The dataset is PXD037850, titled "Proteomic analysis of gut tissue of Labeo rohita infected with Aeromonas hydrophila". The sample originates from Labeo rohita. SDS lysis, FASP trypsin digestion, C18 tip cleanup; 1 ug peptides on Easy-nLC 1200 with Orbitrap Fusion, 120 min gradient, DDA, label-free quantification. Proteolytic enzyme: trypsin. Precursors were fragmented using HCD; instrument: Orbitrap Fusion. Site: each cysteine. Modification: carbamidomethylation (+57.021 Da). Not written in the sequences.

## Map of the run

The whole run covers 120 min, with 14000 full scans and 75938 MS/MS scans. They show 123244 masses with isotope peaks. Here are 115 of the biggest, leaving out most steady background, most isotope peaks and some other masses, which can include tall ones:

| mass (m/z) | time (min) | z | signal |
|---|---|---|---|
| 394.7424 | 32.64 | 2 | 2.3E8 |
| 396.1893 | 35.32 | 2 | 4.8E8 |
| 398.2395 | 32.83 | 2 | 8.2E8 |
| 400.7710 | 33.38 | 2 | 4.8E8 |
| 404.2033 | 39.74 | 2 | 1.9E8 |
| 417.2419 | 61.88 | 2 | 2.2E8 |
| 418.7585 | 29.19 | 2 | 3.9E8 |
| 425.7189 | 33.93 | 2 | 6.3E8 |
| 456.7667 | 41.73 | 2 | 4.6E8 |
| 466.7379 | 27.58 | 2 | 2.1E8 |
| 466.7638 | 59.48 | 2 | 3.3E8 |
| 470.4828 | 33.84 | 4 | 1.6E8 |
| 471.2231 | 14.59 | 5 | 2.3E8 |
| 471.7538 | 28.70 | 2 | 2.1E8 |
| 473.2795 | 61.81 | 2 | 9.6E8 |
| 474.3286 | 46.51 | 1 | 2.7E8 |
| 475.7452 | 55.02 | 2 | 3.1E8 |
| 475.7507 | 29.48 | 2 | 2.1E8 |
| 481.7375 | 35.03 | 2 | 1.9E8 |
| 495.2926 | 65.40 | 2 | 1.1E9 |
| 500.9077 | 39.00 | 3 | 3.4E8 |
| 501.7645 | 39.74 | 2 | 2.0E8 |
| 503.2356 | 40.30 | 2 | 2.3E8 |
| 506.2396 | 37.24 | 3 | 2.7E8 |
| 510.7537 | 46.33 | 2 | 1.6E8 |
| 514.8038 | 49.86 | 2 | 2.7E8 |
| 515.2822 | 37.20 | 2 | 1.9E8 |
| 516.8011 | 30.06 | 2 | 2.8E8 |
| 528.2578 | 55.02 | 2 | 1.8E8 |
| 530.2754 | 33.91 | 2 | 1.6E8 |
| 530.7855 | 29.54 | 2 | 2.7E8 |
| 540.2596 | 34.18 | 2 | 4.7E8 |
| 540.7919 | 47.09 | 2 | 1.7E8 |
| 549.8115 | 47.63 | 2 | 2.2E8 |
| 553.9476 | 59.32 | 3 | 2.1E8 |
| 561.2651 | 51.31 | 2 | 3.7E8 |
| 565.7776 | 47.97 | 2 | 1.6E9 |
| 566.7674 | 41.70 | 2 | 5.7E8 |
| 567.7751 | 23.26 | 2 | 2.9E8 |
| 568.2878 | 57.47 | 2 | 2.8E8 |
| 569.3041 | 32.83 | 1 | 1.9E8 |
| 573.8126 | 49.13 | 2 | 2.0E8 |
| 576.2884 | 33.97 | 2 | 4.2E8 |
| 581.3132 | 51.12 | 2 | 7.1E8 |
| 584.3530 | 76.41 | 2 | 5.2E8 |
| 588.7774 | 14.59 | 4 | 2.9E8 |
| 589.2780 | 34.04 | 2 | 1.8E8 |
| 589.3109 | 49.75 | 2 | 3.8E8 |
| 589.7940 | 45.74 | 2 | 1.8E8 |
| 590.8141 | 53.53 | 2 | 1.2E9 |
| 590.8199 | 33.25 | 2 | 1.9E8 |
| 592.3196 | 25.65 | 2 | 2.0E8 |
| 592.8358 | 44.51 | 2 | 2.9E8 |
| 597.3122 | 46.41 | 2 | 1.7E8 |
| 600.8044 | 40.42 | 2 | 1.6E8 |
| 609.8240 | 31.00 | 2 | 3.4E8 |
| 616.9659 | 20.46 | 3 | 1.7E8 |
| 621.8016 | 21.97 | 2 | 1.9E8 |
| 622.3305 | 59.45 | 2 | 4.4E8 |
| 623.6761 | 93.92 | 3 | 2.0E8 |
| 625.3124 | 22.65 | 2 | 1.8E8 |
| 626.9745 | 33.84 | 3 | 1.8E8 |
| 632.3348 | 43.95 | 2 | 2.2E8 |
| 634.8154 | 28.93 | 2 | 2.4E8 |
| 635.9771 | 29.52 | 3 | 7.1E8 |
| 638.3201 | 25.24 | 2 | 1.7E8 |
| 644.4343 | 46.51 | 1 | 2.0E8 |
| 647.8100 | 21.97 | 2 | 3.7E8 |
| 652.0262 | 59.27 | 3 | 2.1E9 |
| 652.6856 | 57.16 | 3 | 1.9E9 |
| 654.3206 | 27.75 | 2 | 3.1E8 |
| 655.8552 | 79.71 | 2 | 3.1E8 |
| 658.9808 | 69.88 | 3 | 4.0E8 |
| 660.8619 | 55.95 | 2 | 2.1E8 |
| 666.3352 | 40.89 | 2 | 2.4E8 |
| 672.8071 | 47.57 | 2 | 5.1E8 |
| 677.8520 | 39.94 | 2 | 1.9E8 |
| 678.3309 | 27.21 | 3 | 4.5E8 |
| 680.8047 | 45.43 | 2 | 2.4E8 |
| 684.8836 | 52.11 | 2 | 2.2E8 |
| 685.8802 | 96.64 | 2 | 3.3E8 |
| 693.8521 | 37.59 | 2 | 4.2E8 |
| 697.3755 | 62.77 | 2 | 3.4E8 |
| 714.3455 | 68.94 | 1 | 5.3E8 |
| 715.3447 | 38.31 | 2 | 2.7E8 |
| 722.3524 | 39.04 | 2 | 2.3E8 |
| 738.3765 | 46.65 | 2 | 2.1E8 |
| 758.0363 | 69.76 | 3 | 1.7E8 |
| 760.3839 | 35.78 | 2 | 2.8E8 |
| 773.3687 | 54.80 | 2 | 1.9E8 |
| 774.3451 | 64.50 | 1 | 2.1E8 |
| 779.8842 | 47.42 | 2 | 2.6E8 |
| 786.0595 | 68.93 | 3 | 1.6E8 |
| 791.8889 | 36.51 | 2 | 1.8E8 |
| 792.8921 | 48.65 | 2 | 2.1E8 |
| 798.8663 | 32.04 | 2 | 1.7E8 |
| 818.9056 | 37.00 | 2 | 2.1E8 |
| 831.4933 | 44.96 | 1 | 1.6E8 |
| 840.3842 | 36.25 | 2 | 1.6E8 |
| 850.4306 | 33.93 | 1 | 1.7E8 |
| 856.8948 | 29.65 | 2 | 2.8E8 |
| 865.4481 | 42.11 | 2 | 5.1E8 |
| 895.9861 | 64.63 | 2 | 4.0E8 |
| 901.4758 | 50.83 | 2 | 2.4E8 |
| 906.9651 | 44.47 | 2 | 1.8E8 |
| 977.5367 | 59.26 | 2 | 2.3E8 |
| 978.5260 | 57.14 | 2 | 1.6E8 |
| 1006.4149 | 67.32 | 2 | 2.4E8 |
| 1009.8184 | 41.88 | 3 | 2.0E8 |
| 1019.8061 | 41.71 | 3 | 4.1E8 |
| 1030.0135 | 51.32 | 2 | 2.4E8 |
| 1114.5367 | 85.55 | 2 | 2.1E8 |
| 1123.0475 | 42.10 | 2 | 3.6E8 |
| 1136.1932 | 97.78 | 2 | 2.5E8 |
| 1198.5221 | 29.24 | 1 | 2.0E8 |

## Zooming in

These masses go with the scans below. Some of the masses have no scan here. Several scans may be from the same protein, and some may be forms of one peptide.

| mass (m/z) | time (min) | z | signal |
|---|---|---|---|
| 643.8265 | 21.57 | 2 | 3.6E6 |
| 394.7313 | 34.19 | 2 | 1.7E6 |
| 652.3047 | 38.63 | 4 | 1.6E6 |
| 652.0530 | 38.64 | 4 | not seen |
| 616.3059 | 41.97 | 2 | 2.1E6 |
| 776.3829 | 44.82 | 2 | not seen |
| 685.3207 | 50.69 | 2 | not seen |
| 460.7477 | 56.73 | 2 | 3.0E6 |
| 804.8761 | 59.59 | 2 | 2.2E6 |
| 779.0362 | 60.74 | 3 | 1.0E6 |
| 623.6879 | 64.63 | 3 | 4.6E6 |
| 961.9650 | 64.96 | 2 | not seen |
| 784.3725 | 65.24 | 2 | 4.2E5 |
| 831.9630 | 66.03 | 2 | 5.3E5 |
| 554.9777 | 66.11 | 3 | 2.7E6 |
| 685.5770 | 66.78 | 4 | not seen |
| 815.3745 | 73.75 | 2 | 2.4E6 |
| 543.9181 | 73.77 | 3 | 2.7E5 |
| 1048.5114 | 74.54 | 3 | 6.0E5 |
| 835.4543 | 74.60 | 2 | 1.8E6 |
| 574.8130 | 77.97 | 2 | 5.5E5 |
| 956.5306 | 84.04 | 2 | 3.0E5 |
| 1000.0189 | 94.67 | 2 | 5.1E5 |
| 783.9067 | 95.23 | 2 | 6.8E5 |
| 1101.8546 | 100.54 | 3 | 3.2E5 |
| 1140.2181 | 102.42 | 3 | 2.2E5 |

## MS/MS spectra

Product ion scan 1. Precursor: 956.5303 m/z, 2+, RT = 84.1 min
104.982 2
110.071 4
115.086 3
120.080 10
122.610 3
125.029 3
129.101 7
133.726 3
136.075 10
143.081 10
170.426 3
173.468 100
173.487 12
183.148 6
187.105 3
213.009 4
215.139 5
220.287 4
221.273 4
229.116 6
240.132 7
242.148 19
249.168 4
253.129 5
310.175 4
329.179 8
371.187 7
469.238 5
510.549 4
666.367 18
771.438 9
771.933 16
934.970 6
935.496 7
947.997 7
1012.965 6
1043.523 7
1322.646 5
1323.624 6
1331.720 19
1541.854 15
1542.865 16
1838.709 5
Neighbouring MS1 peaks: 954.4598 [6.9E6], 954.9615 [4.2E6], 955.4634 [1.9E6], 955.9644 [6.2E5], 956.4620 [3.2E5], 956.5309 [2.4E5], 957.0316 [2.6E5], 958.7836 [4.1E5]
First choice: (carb)-VVEPLPAALVRPDTTYK
Probability: 40%
Close rivals: something else (confidence 60%)
From: ferroxidase (ROHU_006100, A0A498MX98), if the peptide is right
Annotated peaks: y12 1331.720; b2 242.148; y12++ 666.367; y14++ isotope 771.933; y14 isotope 1542.865; y14 1541.854; b1 143.081; immonium Y 136.075; y14++ 771.438; b3 371.187; int PAA 240.132; y1-H2O 129.101; precursor-NH3++ 947.997; y2 310.175; a1 115.086

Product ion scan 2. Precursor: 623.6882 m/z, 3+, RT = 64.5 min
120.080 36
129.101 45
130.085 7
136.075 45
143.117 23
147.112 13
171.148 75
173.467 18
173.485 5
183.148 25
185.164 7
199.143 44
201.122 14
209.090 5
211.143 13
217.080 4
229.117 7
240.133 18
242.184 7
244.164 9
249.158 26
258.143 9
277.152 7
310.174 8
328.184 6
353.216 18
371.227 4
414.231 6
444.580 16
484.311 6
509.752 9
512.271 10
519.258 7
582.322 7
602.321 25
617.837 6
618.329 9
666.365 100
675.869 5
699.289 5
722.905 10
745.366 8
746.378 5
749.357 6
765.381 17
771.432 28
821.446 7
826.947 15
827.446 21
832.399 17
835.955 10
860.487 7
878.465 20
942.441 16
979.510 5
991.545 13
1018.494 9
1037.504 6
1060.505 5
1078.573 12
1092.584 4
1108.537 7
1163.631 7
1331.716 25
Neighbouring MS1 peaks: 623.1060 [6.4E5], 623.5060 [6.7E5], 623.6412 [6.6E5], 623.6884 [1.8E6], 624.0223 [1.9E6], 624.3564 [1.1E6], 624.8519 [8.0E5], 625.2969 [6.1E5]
First choice: VVEPLPAALVRPDTTYK
Probability: 99%
Close rivals: none in contention
From: ferroxidase (ROHU_006100, A0A498MX98)
Annotated peaks: y12++ 666.365; a2 171.148; immonium Y 136.075; y1-H2O 129.101; b2 199.143; y14++ 771.432; y12 1331.716; int PL-CO 183.148; y15-NH3++ 827.446; int LPAA 353.216; int PAA 240.133; y15-H2O++ 826.947; int VE-CO 201.122; y1 147.112; int PL 211.143; y15++ 835.955; y13++ 722.905; y4 512.271; y2 310.174; y10++ 582.322; y10 1163.631; int VE 229.117; y1-NH3 130.085; y11++ 617.837; b3 328.184; y8 979.510; int DT 217.080; y9 1092.584

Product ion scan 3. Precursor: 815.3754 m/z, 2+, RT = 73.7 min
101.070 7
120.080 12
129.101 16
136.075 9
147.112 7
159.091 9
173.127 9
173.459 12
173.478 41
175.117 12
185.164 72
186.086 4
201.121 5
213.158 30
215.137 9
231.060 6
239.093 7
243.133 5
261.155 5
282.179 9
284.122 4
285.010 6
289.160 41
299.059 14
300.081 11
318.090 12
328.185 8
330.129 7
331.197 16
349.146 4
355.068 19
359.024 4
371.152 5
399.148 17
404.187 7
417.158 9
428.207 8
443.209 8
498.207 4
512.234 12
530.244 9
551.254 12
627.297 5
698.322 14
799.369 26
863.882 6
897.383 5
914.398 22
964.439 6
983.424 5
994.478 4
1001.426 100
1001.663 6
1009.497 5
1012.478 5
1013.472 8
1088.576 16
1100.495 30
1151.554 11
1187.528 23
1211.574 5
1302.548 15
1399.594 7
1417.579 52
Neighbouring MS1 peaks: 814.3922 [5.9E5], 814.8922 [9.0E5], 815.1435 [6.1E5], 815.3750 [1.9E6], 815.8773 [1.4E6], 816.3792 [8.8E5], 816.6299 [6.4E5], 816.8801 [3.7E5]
First choice: LVDDSVSDTFFDNR
Probability: 99%
Close rivals: none in contention
From: ferroxidase (ROHU_006100, A0A498MX98)
Annotated peaks: y8 1001.426; a2 185.164; y12 1417.579; y2 289.160; b2 213.158; y9 1100.495; y6 799.369; y10 1187.528; y7 914.398; y11 1302.548; y5 698.322; int DDS 318.090; y1 175.117; immonium F 120.080; y4 551.254; b5-H2O 512.234; int DDS-H2O 300.081; b5 530.244; int VDDS 417.158; b4 443.209; b3 328.185; int VDD 330.129; y3 404.187; int DD 231.060; y8-H2O 983.424

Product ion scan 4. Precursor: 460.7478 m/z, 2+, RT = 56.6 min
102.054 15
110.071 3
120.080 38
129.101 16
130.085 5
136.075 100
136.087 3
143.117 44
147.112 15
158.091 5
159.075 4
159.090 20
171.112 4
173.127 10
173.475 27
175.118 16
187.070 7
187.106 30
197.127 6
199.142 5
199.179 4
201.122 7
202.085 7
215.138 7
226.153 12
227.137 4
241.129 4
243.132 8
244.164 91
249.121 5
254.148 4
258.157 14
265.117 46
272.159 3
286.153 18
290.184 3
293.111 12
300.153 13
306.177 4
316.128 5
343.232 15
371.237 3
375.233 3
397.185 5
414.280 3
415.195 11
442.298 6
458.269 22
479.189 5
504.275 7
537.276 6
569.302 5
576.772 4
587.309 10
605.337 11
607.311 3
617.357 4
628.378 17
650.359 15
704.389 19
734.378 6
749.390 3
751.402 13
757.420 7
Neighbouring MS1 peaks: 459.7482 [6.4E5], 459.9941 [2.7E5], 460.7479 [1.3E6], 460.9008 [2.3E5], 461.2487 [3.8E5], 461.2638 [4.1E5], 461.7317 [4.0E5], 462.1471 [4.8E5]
First choice: YEWVVPK
Probability: 99%
Close rivals: none in contention
From: ferroxidase (ROHU_006100, A0A498MX98)
Annotated peaks: immonium Y 136.075; y2 244.164; a2 265.117; immonium W 159.090; int WV 286.153; y5 628.378; y1-H2O 129.101; y3 343.232; y1 147.112; immonium E 102.054; int WV-CO 258.157; b2 293.111; y2-H2O 226.153; int EWV 415.195; y6 757.420; y4 442.298; int VP 197.127; int EW 316.128; b3 479.189; int EWV-H2O 397.185; y1-NH3 130.085; int VV 199.142; y2-NH3 227.137; y5-NH3++ 306.177

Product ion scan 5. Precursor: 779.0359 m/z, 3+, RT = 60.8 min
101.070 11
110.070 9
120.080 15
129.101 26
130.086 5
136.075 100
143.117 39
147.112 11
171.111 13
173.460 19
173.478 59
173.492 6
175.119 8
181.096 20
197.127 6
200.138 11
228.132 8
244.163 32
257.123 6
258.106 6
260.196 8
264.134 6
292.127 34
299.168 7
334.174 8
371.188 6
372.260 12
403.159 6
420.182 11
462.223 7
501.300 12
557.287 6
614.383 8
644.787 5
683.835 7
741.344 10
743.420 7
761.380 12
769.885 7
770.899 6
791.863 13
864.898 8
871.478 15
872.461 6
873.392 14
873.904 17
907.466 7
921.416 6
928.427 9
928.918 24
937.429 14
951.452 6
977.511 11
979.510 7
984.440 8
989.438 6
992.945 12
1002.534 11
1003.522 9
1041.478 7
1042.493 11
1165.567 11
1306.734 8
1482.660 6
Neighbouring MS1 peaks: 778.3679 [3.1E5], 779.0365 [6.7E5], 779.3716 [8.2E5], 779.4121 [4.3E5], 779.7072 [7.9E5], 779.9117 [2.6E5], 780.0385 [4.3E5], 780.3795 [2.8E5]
First choice: AVYQQYTDSNYMQEIEKPK
Probability: 99%
Close rivals: none in contention
From: ferroxidase (ROHU_006100, A0A498MX98)
Annotated peaks: immonium Y 136.075; a2 143.117; int YQ 292.127; y2 244.163; y1-H2O 129.101; y15-NH3++ 928.918; y7 871.478; y14++ 873.392; y15++ 937.429; y13++ 791.863; b2 171.111; y3 372.260; y4 501.300; y16-NH3++ 992.945; immonium Q 101.070; y1 147.112; y9 1165.567; y8 1002.534; int YQQ 420.182; y12++ 741.344; y15-H2O++ 928.427; y5 614.383; y14-NH3++ 864.898; b3 334.174; y6 743.420; y11++ 683.835; int QE 258.106; int QEI 371.188; int QQ 257.123; int YQ-CO 264.134; y1-NH3 130.086

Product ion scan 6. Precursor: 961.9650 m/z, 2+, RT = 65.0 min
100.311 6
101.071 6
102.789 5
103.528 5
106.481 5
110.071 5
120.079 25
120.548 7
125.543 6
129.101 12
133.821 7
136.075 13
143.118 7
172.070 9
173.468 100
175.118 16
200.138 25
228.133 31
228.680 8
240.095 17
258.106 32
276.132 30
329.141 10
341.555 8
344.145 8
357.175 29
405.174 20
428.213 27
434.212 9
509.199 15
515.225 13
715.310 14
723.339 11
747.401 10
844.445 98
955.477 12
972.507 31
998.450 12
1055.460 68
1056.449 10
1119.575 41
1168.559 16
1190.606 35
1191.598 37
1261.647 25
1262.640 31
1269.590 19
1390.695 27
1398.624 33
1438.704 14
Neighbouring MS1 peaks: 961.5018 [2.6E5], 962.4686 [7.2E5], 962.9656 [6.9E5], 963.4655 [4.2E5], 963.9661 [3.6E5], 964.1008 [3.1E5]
First choice: EQFQEAAFQPATDTAIR
Probability: 99%
Close rivals: none in contention
From: Growth hormone-inducible transmembrane (ROHU_028971, A0A498LLU7)
Annotated peaks: y8 844.445; y10 1119.575; y11 1190.606; b2 258.106; y12 isotope 1262.640; y9 972.507; y13 1390.695; immonium F 120.079; y12 1261.647; b3 405.174; b2-H2O 240.095; y1 175.118; b6-H2O 715.310; b4-H2O 515.225; y9-NH3 955.477; int QEA 329.141; y7 747.401; immonium Q 101.071
Probable second peptide in the scan: NLEAVETLGSTSTICSDK, 2+, precursor 962.96. Ions: b2 228.133; b3 357.175; b4 428.213; y4 509.199; y10 1055.460; y12 1269.590

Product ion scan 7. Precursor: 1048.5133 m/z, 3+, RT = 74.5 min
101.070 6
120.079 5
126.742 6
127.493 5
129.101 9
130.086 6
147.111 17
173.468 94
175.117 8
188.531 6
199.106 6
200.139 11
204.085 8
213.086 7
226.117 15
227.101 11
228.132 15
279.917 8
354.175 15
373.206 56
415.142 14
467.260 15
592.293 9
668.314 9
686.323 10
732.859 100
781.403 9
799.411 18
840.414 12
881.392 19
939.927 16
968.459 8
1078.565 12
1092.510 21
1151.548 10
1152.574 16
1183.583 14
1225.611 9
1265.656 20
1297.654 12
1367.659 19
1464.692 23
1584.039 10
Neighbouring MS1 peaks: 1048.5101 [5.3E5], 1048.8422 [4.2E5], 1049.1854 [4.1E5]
First choice: LTVQEDLPQQLPDSDPPSPAESSPEIPEK
Probability: 90%
Close rivals: none in contention
From: Pre-B-cell leukemia transcription factor-interacting protein 1 (H4Q32_006445, A0ABQ8LRS6)
Annotated peaks: y14++ 732.859; y3 373.206; y14 1464.692; b11 1265.656; y13 1367.659; b7 799.411; y1 147.111; y18++ 939.927; b10 1152.574; int PQQ 354.175; int VQ 228.132; int LPQQ 467.260; int PQ 226.117; int PDSD 415.142; y11 1183.583; int PE 227.101; int VQ-CO 200.139; b6 686.323; b6-H2O 668.314; b7-H2O 781.403; y11++ 592.293; y1-H2O 129.101; int PD 213.086; int PE-CO 199.106; y1-NH3 130.086; immonium Q 101.070

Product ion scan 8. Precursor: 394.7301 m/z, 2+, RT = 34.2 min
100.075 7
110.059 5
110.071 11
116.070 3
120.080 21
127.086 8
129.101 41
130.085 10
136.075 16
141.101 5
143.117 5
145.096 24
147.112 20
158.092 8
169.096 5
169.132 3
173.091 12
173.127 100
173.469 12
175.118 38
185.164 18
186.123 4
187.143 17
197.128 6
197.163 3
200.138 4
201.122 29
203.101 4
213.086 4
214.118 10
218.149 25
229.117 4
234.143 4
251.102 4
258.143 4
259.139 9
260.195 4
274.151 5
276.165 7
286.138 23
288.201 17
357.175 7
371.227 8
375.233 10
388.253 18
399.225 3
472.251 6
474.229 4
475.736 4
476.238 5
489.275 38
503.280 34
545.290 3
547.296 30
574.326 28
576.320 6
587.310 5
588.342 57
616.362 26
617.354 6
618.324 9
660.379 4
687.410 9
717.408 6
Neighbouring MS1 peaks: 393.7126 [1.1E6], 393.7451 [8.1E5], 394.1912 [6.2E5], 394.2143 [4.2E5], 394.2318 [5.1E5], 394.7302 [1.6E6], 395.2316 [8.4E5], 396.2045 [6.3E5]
First choice: ATIDGLAK
Probability: 99%
Close rivals: none in contention
From: Aminoacyl tRNA synthase complex-interacting multifunctional 2-like isoform X2 (ROHU_012295, A0A498NC19)
Annotated peaks: y1-H2O 129.101; y5 503.280; y2-NH3 201.122; y6 616.362; y2 218.149; a2 145.096; int IDG 286.138; y1 147.112; y4 388.253; b2 173.091; y1-NH3 130.085; y4-NH3 371.227; int DGLA 357.175; y7 717.408; y2-H2O 200.138; int IDGL 399.225

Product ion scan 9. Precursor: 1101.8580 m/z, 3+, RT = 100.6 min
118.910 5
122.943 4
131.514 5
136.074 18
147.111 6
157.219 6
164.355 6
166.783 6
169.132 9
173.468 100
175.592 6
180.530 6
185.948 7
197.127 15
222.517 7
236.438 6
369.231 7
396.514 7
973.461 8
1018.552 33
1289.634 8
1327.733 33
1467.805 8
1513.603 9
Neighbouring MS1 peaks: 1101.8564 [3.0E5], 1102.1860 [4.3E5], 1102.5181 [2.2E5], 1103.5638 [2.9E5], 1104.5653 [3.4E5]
First choice: no reliable match

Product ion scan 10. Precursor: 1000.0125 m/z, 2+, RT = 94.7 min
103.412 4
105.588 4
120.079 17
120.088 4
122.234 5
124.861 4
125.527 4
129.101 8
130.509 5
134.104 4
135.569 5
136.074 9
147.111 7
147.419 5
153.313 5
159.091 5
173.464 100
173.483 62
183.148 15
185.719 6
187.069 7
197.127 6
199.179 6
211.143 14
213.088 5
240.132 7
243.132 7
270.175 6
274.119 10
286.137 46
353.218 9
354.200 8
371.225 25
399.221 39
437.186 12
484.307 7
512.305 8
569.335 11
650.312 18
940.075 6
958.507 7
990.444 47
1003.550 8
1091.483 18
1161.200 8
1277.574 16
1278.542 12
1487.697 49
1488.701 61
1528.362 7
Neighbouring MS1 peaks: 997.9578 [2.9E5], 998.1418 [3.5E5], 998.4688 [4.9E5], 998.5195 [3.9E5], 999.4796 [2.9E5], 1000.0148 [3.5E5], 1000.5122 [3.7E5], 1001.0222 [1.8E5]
First choice: EGVILPIWTPENPSFGDK
Probability: 99%
Close rivals: none in contention
From: Sodium calcium exchanger 1-like isoform X1 (ROHU_020678, A0A498MX85)
Annotated peaks: y13 isotope 1488.701; y13 1487.697; y9 990.444; b3 286.137; b4 399.221; a4 371.225; y6 650.312; y10 1091.483; immonium F 120.079; y11 1277.574; y1-H2O 129.101; b5 512.305; y1 147.111; a5 484.307; b2 187.069; immonium W 159.091

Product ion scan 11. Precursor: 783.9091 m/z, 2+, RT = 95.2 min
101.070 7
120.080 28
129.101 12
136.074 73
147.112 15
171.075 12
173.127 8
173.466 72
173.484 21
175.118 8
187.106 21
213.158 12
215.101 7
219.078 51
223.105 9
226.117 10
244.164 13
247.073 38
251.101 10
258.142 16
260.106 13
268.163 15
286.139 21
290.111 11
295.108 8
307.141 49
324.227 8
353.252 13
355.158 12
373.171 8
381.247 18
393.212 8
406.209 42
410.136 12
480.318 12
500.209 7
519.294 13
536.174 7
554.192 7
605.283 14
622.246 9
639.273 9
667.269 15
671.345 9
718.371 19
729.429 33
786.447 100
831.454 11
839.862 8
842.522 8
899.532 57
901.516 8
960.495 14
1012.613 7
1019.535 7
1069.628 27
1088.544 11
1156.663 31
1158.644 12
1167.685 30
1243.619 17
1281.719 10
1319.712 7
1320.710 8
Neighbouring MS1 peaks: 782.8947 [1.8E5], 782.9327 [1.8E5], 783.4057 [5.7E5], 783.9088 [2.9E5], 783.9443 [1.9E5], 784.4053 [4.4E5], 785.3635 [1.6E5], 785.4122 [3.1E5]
First choice: DMYSGLIGPLIVCK at M+1
Probability: 99%
Close rivals: none in contention
From: ferroxidase (ROHU_006100, A0A498MX98)
Annotated peaks: y7 786.447; immonium Y 136.074; y8 899.532; a2 219.078; y2 307.141; y3 406.209; b2 247.073; y6 729.429; y11 1156.663; y10 1069.628; int LIGP 381.247; int SGL 258.142; b6 667.269; int IGP 268.163; y1 147.112; int VC 260.106; y4 519.294; b3 410.136; int IV 213.158; y1-H2O 129.101; y2-NH3 290.111; int YS 251.101; a6 639.273; int YS-CO 223.105; int MY 295.108; int PLI 324.227; b5 554.192; y9 1012.613; b5-H2O 536.174

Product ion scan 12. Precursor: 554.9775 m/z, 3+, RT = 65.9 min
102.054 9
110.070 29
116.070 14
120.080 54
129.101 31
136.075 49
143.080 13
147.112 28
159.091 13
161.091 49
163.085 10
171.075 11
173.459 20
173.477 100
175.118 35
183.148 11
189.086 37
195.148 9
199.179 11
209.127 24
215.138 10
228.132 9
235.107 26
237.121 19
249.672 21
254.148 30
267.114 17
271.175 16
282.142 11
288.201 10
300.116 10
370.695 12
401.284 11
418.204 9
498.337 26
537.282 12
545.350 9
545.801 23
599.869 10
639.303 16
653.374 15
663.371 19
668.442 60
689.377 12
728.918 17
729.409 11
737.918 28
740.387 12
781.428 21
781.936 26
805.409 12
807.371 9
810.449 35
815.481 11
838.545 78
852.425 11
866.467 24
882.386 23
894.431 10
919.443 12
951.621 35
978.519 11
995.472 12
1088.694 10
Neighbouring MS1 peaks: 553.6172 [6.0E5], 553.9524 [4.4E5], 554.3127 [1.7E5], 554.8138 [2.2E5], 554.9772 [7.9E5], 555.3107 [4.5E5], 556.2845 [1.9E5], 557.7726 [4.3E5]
First choice: TSEEQHLGILGPIIR
Probability: 99%
Close rivals: none in contention
From: ferroxidase (ROHU_006100, A0A498MX98)
Annotated peaks: y8 838.545; y6 668.442; a2 161.091; b2 189.086; y1 175.118; y9 951.621; immonium H 110.070; y13++ 737.918; y4 498.337; y14++ isotope 781.936; b8 882.386; y4++ 249.672; y14++ 781.428; y13-H2O++ 728.918; y2-NH3 271.175; b9 995.472; b2-H2O 171.075; y13-NH3++ 729.409; y3 401.284; y2 288.201; b3-H2O 300.116; y10 1088.694; immonium E 102.054

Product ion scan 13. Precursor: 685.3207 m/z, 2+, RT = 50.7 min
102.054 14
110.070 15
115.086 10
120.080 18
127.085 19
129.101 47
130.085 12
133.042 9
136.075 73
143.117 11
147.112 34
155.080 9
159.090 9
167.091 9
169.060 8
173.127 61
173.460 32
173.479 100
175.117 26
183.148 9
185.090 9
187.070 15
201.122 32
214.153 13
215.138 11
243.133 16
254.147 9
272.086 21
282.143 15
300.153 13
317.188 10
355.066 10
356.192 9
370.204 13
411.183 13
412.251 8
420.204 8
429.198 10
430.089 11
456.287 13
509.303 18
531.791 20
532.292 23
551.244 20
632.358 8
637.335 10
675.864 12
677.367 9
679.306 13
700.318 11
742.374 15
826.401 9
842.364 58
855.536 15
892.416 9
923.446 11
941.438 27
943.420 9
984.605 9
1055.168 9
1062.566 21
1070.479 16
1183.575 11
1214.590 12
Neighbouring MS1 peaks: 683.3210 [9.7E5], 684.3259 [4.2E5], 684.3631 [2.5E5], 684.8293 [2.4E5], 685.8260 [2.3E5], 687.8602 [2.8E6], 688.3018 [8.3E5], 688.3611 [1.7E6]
First choice: EGLEVYQSGMEK
Probability: 50%
Close rivals: EGIEVYQSGMEK (confidence 50%)
The I/L forms fit the peaks equally well.
From: Guanylate-binding protein 1 (H4Q32_030132, A0ABQ8MDX5)
Annotated peaks for the leading candidate: immonium Y 136.075; y7 842.364; y1-H2O 129.101; y1 147.112; y8 941.438; y5 551.244; y9 1070.479; b3-H2O 282.143; b2 187.070; a1 102.054; y6 679.306; b3 300.153; b4-H2O 411.183; y1-NH3 130.085; y10 1183.575; y8-H2O 923.446; b4 429.198; b2-H2O 169.060

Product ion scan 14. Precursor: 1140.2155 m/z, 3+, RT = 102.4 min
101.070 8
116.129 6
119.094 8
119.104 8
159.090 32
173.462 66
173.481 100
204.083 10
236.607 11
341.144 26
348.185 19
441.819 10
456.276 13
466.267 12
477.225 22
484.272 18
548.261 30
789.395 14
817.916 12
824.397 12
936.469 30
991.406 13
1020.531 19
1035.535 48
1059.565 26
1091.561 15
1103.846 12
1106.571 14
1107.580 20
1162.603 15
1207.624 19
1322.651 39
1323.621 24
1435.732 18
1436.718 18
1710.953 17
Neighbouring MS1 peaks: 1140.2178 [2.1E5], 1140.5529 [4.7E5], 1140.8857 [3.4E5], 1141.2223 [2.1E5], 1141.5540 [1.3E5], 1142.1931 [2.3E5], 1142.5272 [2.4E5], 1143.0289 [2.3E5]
First choice: LLGAEPQDPVAATQMDCWIDTAVFQLAEGGSK
Probability: 90%
Close rivals: none in contention
From: Aminoacyl tRNA synthase complex-interacting multifunctional 2-like isoform X2 (ROHU_012295, A0A498NC19)
Annotated peaks: y10 1035.535; y13 1322.651; immonium W 159.090; y9 936.469; y6 548.261; int PQD 341.144; y5 477.225; y4 348.185; y12 1207.624; b10 1020.531; y14 1435.732; b5 484.272; b12 1162.603; b11 1091.561; y11 1106.571; y8 789.395; a5 456.276; b8 824.397; b5-H2O 466.267; immonium Q 101.070

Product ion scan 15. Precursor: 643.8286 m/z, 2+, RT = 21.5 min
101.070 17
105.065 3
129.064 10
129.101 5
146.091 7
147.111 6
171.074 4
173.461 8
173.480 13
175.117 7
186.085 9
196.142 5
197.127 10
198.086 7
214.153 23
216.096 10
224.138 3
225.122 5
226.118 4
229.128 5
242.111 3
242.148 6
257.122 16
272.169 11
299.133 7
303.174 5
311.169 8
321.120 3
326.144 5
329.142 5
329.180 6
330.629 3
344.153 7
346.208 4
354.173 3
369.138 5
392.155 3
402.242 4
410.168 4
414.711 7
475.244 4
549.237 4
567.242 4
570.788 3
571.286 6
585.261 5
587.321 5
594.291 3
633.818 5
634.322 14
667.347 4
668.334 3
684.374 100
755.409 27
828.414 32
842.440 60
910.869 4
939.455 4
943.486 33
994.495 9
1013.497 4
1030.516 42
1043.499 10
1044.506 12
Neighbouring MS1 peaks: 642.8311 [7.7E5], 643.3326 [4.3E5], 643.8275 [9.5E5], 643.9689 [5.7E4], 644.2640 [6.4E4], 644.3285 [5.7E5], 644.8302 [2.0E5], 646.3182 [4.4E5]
First choice: AGQSTSAPANVQR
Probability: 99%
Close rivals: none in contention
From: Aminoacyl tRNA synthase complex-interacting multifunctional 2-like isoform X2 (ROHU_012295, A0A498NC19)
Annotated peaks: y6 684.374; y8 842.440; y10 1030.516; y9 943.486; y7 755.409; a2 101.070; b3 257.122; b2 129.064; int QS 216.096; int GQ 186.085; int QS-H2O 198.086; b4 344.153; y1 175.117; a3 229.128; y2 303.174; b4-H2O 326.144; y5 587.321; b7-H2O 585.261; y3 402.242; y10-NH3 1013.497; y6-NH3 667.347; y11-H2O++ 570.788; int APAN 354.173

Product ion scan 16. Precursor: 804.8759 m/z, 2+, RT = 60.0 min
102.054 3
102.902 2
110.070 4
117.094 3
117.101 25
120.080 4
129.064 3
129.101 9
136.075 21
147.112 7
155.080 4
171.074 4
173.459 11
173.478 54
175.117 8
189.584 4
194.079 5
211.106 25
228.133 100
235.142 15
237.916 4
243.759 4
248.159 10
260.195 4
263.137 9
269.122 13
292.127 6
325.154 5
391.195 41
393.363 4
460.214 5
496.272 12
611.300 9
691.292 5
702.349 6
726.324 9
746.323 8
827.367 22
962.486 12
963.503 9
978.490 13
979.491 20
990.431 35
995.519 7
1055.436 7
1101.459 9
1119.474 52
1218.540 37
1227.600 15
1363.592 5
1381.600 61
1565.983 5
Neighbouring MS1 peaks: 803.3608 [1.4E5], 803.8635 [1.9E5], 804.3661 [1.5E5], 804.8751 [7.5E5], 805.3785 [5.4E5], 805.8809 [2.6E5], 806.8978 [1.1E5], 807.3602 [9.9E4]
First choice: VQYVEYTDDTFTK
Probability: 99%
Close rivals: none in contention
From: ferroxidase (ROHU_006100, A0A498MX98)
Annotated peaks: b2 228.133; y11 1381.600; y9 1119.474; b3 391.195; y10 1218.540; y8 990.431; b2-NH3 211.106; y7 827.367; immonium Y 136.075; int YV-CO 235.142; y4 496.272; y2 248.159; y6 726.324; int YV 263.137; y5 611.300; y1-H2O 129.101; y9-H2O 1101.459; y12-H2O++ 746.323; y1 147.112; int QY 292.127; y11-H2O 1363.592; immonium F 120.080; immonium E 102.054

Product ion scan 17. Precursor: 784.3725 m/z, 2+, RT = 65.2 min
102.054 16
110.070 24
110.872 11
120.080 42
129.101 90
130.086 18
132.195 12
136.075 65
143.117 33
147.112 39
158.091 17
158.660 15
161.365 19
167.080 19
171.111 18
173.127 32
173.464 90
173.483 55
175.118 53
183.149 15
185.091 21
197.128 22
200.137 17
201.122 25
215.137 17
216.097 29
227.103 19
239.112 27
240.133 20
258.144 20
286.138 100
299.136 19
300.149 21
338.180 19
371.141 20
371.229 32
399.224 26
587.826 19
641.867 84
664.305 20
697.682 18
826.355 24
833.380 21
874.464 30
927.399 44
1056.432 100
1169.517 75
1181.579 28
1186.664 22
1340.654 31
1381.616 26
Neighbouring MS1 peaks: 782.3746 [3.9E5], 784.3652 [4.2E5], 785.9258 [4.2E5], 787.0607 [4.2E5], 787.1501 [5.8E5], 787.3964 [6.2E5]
First choice: AVDLIETCDTFQR
Probability: 95%
Close rivals: none in contention
From: COMM domain-containing protein 6 (ROHU_034483, A0A498L497)
Annotated peaks: y8 1056.432; b3 286.138; y9 1169.517; y1 175.118; y7 927.399; immonium F 120.080; a2 143.117; a4 371.229; b4 399.224; y6 826.355; a3 258.144; b2 171.111; y1-NH3 158.091; immonium E 102.054

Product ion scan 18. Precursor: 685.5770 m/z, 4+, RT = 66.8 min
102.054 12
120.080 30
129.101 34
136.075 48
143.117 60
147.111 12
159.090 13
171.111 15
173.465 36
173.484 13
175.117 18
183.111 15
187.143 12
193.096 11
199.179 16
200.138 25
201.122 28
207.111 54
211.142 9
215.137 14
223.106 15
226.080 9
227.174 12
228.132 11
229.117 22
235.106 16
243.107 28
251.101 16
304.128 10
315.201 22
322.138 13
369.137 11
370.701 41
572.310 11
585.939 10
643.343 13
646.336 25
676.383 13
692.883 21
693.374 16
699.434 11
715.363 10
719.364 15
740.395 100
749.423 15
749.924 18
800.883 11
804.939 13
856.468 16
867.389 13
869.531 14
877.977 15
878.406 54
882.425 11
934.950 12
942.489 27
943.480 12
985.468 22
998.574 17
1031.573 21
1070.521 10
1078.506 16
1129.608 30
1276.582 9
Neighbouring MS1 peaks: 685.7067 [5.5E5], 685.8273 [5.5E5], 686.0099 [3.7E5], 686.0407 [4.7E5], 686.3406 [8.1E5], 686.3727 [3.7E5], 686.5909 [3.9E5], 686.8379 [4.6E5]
First choice: SFSYVWTLPASHSPGKDDTNCLTR
Probability: 90%
Close rivals: none in contention
From: ferroxidase (ROHU_006100, A0A498MX98)
Annotated peaks: y16++ 878.406; a2 207.111; immonium Y 136.075; immonium F 120.080; y18++ 985.468; y1 175.117; y19++ 1078.506; b2 235.106; b3 322.138; immonium W 159.090; y17++ 934.950; b3-H2O 304.128; y16+++ 585.939; y11 1276.582

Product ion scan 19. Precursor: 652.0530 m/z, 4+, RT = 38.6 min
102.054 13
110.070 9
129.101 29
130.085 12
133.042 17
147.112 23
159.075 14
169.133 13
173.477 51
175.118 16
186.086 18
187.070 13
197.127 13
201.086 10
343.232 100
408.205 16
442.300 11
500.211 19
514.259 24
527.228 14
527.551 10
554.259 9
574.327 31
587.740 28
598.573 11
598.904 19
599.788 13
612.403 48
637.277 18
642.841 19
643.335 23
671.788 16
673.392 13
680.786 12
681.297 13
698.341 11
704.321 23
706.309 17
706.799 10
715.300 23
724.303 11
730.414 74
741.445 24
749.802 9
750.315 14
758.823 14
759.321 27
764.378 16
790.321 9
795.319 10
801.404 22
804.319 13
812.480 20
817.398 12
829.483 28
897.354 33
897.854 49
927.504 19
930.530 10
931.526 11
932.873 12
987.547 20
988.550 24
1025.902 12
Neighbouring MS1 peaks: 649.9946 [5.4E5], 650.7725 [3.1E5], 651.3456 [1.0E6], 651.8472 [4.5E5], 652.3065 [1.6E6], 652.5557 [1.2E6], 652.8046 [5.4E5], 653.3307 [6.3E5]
First choice: NRHPAEGCHDVSSCADAEGLVPVK
Probability: 99%
Close rivals: none in contention
From: Pre-B-cell leukemia transcription factor-interacting protein 1 (H4Q32_006445, A0ABQ8LRS6)
Annotated peaks: y3 343.232; b16++ isotope 897.854; y6 612.403; b16++ 897.354; y1-H2O 129.101; b10++ 587.740; y7 741.445; y1 147.112; b13-H2O++ 715.300; y8 812.480; y9 927.504; b16+++ isotope 598.904; b11++ 637.277; immonium C(cam) 133.042; b12-H2O++ 671.788; b3 408.205; immonium E 102.054; b14++ 804.319; b17++ 932.873; y1-NH3 130.085; b19++ 1025.902; b12++ 680.786; b13++ 724.303; b16+++ 598.573; y4 442.300; b14-H2O++ 795.319; immonium H 110.070
Probable second peptide in the scan: ANEGTVGVSAAAVR, 2+, precursor 651.34. Ions: y1 175.118; b2 186.086; y6 574.327; y7 673.392; y8 730.414; y9 829.483; y10 930.530; y11 987.547

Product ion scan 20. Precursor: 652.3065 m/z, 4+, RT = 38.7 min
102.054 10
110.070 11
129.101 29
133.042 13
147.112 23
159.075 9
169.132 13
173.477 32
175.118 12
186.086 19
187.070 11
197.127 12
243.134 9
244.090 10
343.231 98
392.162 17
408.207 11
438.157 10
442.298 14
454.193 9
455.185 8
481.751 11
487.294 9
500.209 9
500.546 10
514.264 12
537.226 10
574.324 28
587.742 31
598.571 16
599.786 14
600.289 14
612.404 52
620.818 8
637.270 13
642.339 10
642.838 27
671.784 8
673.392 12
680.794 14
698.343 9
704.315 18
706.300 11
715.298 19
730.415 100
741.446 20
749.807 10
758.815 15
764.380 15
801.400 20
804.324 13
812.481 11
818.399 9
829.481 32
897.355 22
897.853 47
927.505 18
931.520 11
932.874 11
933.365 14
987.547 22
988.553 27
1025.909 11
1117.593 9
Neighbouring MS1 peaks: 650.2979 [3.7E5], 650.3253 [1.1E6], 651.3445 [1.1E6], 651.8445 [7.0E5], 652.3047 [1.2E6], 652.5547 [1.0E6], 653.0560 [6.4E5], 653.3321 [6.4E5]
First choice: NRHPAEGCHDVSSCADAEGLVPVK at M+1
Probability: 99%
Close rivals: none in contention
From: Pre-B-cell leukemia transcription factor-interacting protein 1 (H4Q32_006445, A0ABQ8LRS6)
Annotated peaks: y3 343.231; y6 612.404; b16++ isotope 897.853; b10++ 587.742; y1-H2O 129.101; y1 147.112; b16++ 897.355; y7 741.446; b13-H2O++ 715.298; y9 927.505; b10+++ 392.162; b16+++ 598.571; y4 442.298; b12++ 680.794; b14++ 804.324; b11++ 637.270; immonium C(cam) 133.042; b3 408.207; b17++ 932.874; immonium H 110.070; y8 812.481; b19++ 1025.909; immonium E 102.054; b12+++ 454.193; b12-H2O++ 671.784

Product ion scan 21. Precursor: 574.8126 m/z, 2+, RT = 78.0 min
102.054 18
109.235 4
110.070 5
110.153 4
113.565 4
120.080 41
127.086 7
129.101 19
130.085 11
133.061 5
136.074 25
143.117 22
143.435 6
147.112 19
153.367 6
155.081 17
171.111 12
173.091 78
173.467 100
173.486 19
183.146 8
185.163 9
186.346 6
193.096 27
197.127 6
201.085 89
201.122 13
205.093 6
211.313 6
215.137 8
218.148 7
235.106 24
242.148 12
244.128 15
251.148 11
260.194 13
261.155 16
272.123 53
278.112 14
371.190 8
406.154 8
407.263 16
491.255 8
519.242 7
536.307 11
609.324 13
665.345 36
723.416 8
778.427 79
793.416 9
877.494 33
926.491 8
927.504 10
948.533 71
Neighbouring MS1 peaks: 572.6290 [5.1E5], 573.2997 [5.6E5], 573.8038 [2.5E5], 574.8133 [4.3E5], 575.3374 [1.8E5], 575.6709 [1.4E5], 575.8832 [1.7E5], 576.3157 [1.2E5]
First choice: AEAVLEEFLK
Probability: 99%
Close rivals: none in contention
From: Guanylate-binding protein 1 (H4Q32_030132, A0ABQ8MDX5)
Annotated peaks: b2 201.085; y6 778.427; a2 173.091; y8 948.533; b3 272.123; immonium F 120.080; y5 665.345; y7 877.494; int AV-CO 143.117; y1 147.112; y1-H2O 129.101; immonium E 102.054; y3 407.263; a3 244.128; y2 260.194; int AV 171.111; y4 536.307; y1-NH3 130.085; b4 371.190; int LEEF 519.242

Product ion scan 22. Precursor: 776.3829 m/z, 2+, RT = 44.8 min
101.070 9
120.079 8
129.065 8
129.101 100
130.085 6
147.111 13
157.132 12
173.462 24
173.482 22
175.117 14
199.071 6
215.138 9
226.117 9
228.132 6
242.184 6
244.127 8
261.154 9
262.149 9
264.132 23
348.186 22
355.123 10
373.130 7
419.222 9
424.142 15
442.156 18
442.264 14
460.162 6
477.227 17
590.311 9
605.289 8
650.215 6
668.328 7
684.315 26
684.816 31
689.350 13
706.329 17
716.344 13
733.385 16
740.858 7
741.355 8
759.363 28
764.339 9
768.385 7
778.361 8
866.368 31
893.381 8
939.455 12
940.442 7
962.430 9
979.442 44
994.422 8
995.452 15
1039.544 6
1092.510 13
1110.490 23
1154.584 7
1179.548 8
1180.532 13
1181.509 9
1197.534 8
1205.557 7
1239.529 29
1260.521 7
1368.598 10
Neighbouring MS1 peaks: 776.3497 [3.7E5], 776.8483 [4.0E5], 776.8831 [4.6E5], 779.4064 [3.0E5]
First choice: ALKEDEEFIESNK
Probability: 99%
Close rivals: none in contention
From: ferroxidase (ROHU_006100, A0A498MX98)
Annotated peaks: y1-H2O 129.101; y11++ isotope 684.816; y10 1239.529; y11++ 684.315; y9 1110.490; y3 348.186; y4 477.227; y8 995.452; b4 442.264; y1 147.111; a2 157.132; y2 261.154; y5 590.311; y2-NH3 244.127; immonium F 120.079; y12++ isotope 741.355; y12++ 740.858; y1-NH3 130.085

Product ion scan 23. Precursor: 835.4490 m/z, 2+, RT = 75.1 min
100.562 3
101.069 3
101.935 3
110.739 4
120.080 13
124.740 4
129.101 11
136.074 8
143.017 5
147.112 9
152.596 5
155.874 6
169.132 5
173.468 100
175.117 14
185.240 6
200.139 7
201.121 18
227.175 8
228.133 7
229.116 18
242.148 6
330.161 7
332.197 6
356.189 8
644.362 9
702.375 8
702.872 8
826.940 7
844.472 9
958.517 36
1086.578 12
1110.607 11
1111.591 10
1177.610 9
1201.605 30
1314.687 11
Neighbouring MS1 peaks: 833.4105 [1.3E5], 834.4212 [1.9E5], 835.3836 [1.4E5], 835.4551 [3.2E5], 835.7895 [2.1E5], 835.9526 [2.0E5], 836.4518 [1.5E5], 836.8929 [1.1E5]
First choice: AGINLDQNTVQDIIR
Probability: 99%
Close rivals: none in contention
From: COMM domain-containing protein 6 (ROHU_034483, A0A498L497)
Annotated peaks: y8 958.517; y10 1201.605; y1 175.117; y9 1086.578; y11 1314.687; y7 844.472; y5 644.362; b4 356.189; b3 242.148; a2 101.069

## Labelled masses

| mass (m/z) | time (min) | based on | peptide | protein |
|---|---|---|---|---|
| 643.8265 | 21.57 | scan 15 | AGQSTSAPANVQR | Aminoacyl tRNA synthase complex-interacting multifunctional 2-like isoform X2 (A0A498NC19) |
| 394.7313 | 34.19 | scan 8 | ATIDGLAK | Aminoacyl tRNA synthase complex-interacting multifunctional 2-like isoform X2 (A0A498NC19) |
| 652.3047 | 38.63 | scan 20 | NRHPAEGCHDVSSCADAEGLVPVK at M+1 | Pre-B-cell leukemia transcription factor-interacting protein 1 (A0ABQ8LRS6) |
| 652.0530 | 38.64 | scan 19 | NRHPAEGCHDVSSCADAEGLVPVK | Pre-B-cell leukemia transcription factor-interacting protein 1 (A0ABQ8LRS6) |
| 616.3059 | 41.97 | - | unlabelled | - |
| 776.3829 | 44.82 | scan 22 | ALKEDEEFIESNK | ferroxidase (A0A498MX98) |
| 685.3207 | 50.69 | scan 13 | EGLEVYQSGMEK (I or L uncertain) | Guanylate-binding protein 1 (A0ABQ8MDX5) |
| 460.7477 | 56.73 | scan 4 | YEWVVPK | ferroxidase (A0A498MX98) |
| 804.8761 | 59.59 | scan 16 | VQYVEYTDDTFTK | ferroxidase (A0A498MX98) |
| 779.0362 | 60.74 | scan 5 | AVYQQYTDSNYMQEIEKPK | ferroxidase (A0A498MX98) |
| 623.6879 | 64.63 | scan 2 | VVEPLPAALVRPDTTYK | ferroxidase (A0A498MX98) |
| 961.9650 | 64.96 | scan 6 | EQFQEAAFQPATDTAIR | Growth hormone-inducible transmembrane (A0A498LLU7) |
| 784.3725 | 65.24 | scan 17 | AVDLIETCDTFQR | COMM domain-containing protein 6 (A0A498L497) |
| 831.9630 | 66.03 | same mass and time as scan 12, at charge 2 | TSEEQHLGILGPIIR | ferroxidase (A0A498MX98) |
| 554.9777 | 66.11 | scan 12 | TSEEQHLGILGPIIR | ferroxidase (A0A498MX98) |
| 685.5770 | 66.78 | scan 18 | SFSYVWTLPASHSPGKDDTNCLTR | ferroxidase (A0A498MX98) |
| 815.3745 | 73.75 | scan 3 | LVDDSVSDTFFDNR | ferroxidase (A0A498MX98) |
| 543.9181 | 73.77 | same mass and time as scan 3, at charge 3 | LVDDSVSDTFFDNR | ferroxidase (A0A498MX98) |
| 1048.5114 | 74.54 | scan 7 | LTVQEDLPQQLPDSDPPSPAESSPEIPEK | Pre-B-cell leukemia transcription factor-interacting protein 1 (A0ABQ8LRS6) |
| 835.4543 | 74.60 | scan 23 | AGINLDQNTVQDIIR | COMM domain-containing protein 6 (A0A498L497) |
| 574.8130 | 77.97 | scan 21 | AEAVLEEFLK | Guanylate-binding protein 1 (A0ABQ8MDX5) |
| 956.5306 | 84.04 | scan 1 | (carb)-VVEPLPAALVRPDTTYK (only a guess) | ferroxidase (A0A498MX98), if the peptide is right |
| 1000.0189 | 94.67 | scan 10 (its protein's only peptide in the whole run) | EGVILPIWTPENPSFGDK | Sodium calcium exchanger 1-like isoform X1 (A0A498MX85) (rests on one peptide) |
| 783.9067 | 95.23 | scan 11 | DMYSGLIGPLIVCK at M+1 | ferroxidase (A0A498MX98) |
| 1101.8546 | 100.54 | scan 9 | unlabelled | - |
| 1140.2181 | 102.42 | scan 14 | LLGAEPQDPVAATQMDCWIDTAVFQLAEGGSK | Aminoacyl tRNA synthase complex-interacting multifunctional 2-like isoform X2 (A0A498NC19) |

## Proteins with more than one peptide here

- Scans 2, 3, 4, 5, 11, 12, 16, 18 and 22: 9 peptides of ferroxidase (ROHU_006100, A0A498MX98). These scans cover residues 73-91, 157-180, 400-413, 424-436, 441-455, 514-537, 901-914 and 959-971 of its 1087 residues. Scan 1 may belong here too.
- Scans 7, 19 and 20: 2 peptides of Pre-B-cell leukemia transcription factor-interacting protein 1 (H4Q32_006445, A0ABQ8LRS6). These scans cover residues 455-483 and 650-673 of its 767 residues.
- Scans 8, 14 and 15: 3 peptides of Aminoacyl tRNA synthase complex-interacting multifunctional 2-like isoform X2 (ROHU_012295, A0A498NC19). These scans cover residues 164-171, 313-344 and 382-394 of its 413 residues.
- Scans 13 and 21: 2 peptides of Guanylate-binding protein 1 (H4Q32_030132, A0ABQ8MDX5). These scans cover residues 341-352 and 1211-1220 of its 1392 residues.
- Scans 17 and 23: 2 peptides of COMM domain-containing protein 6 (ROHU_034483, A0A498L497). These scans cover residues 42-69 of its 199 residues.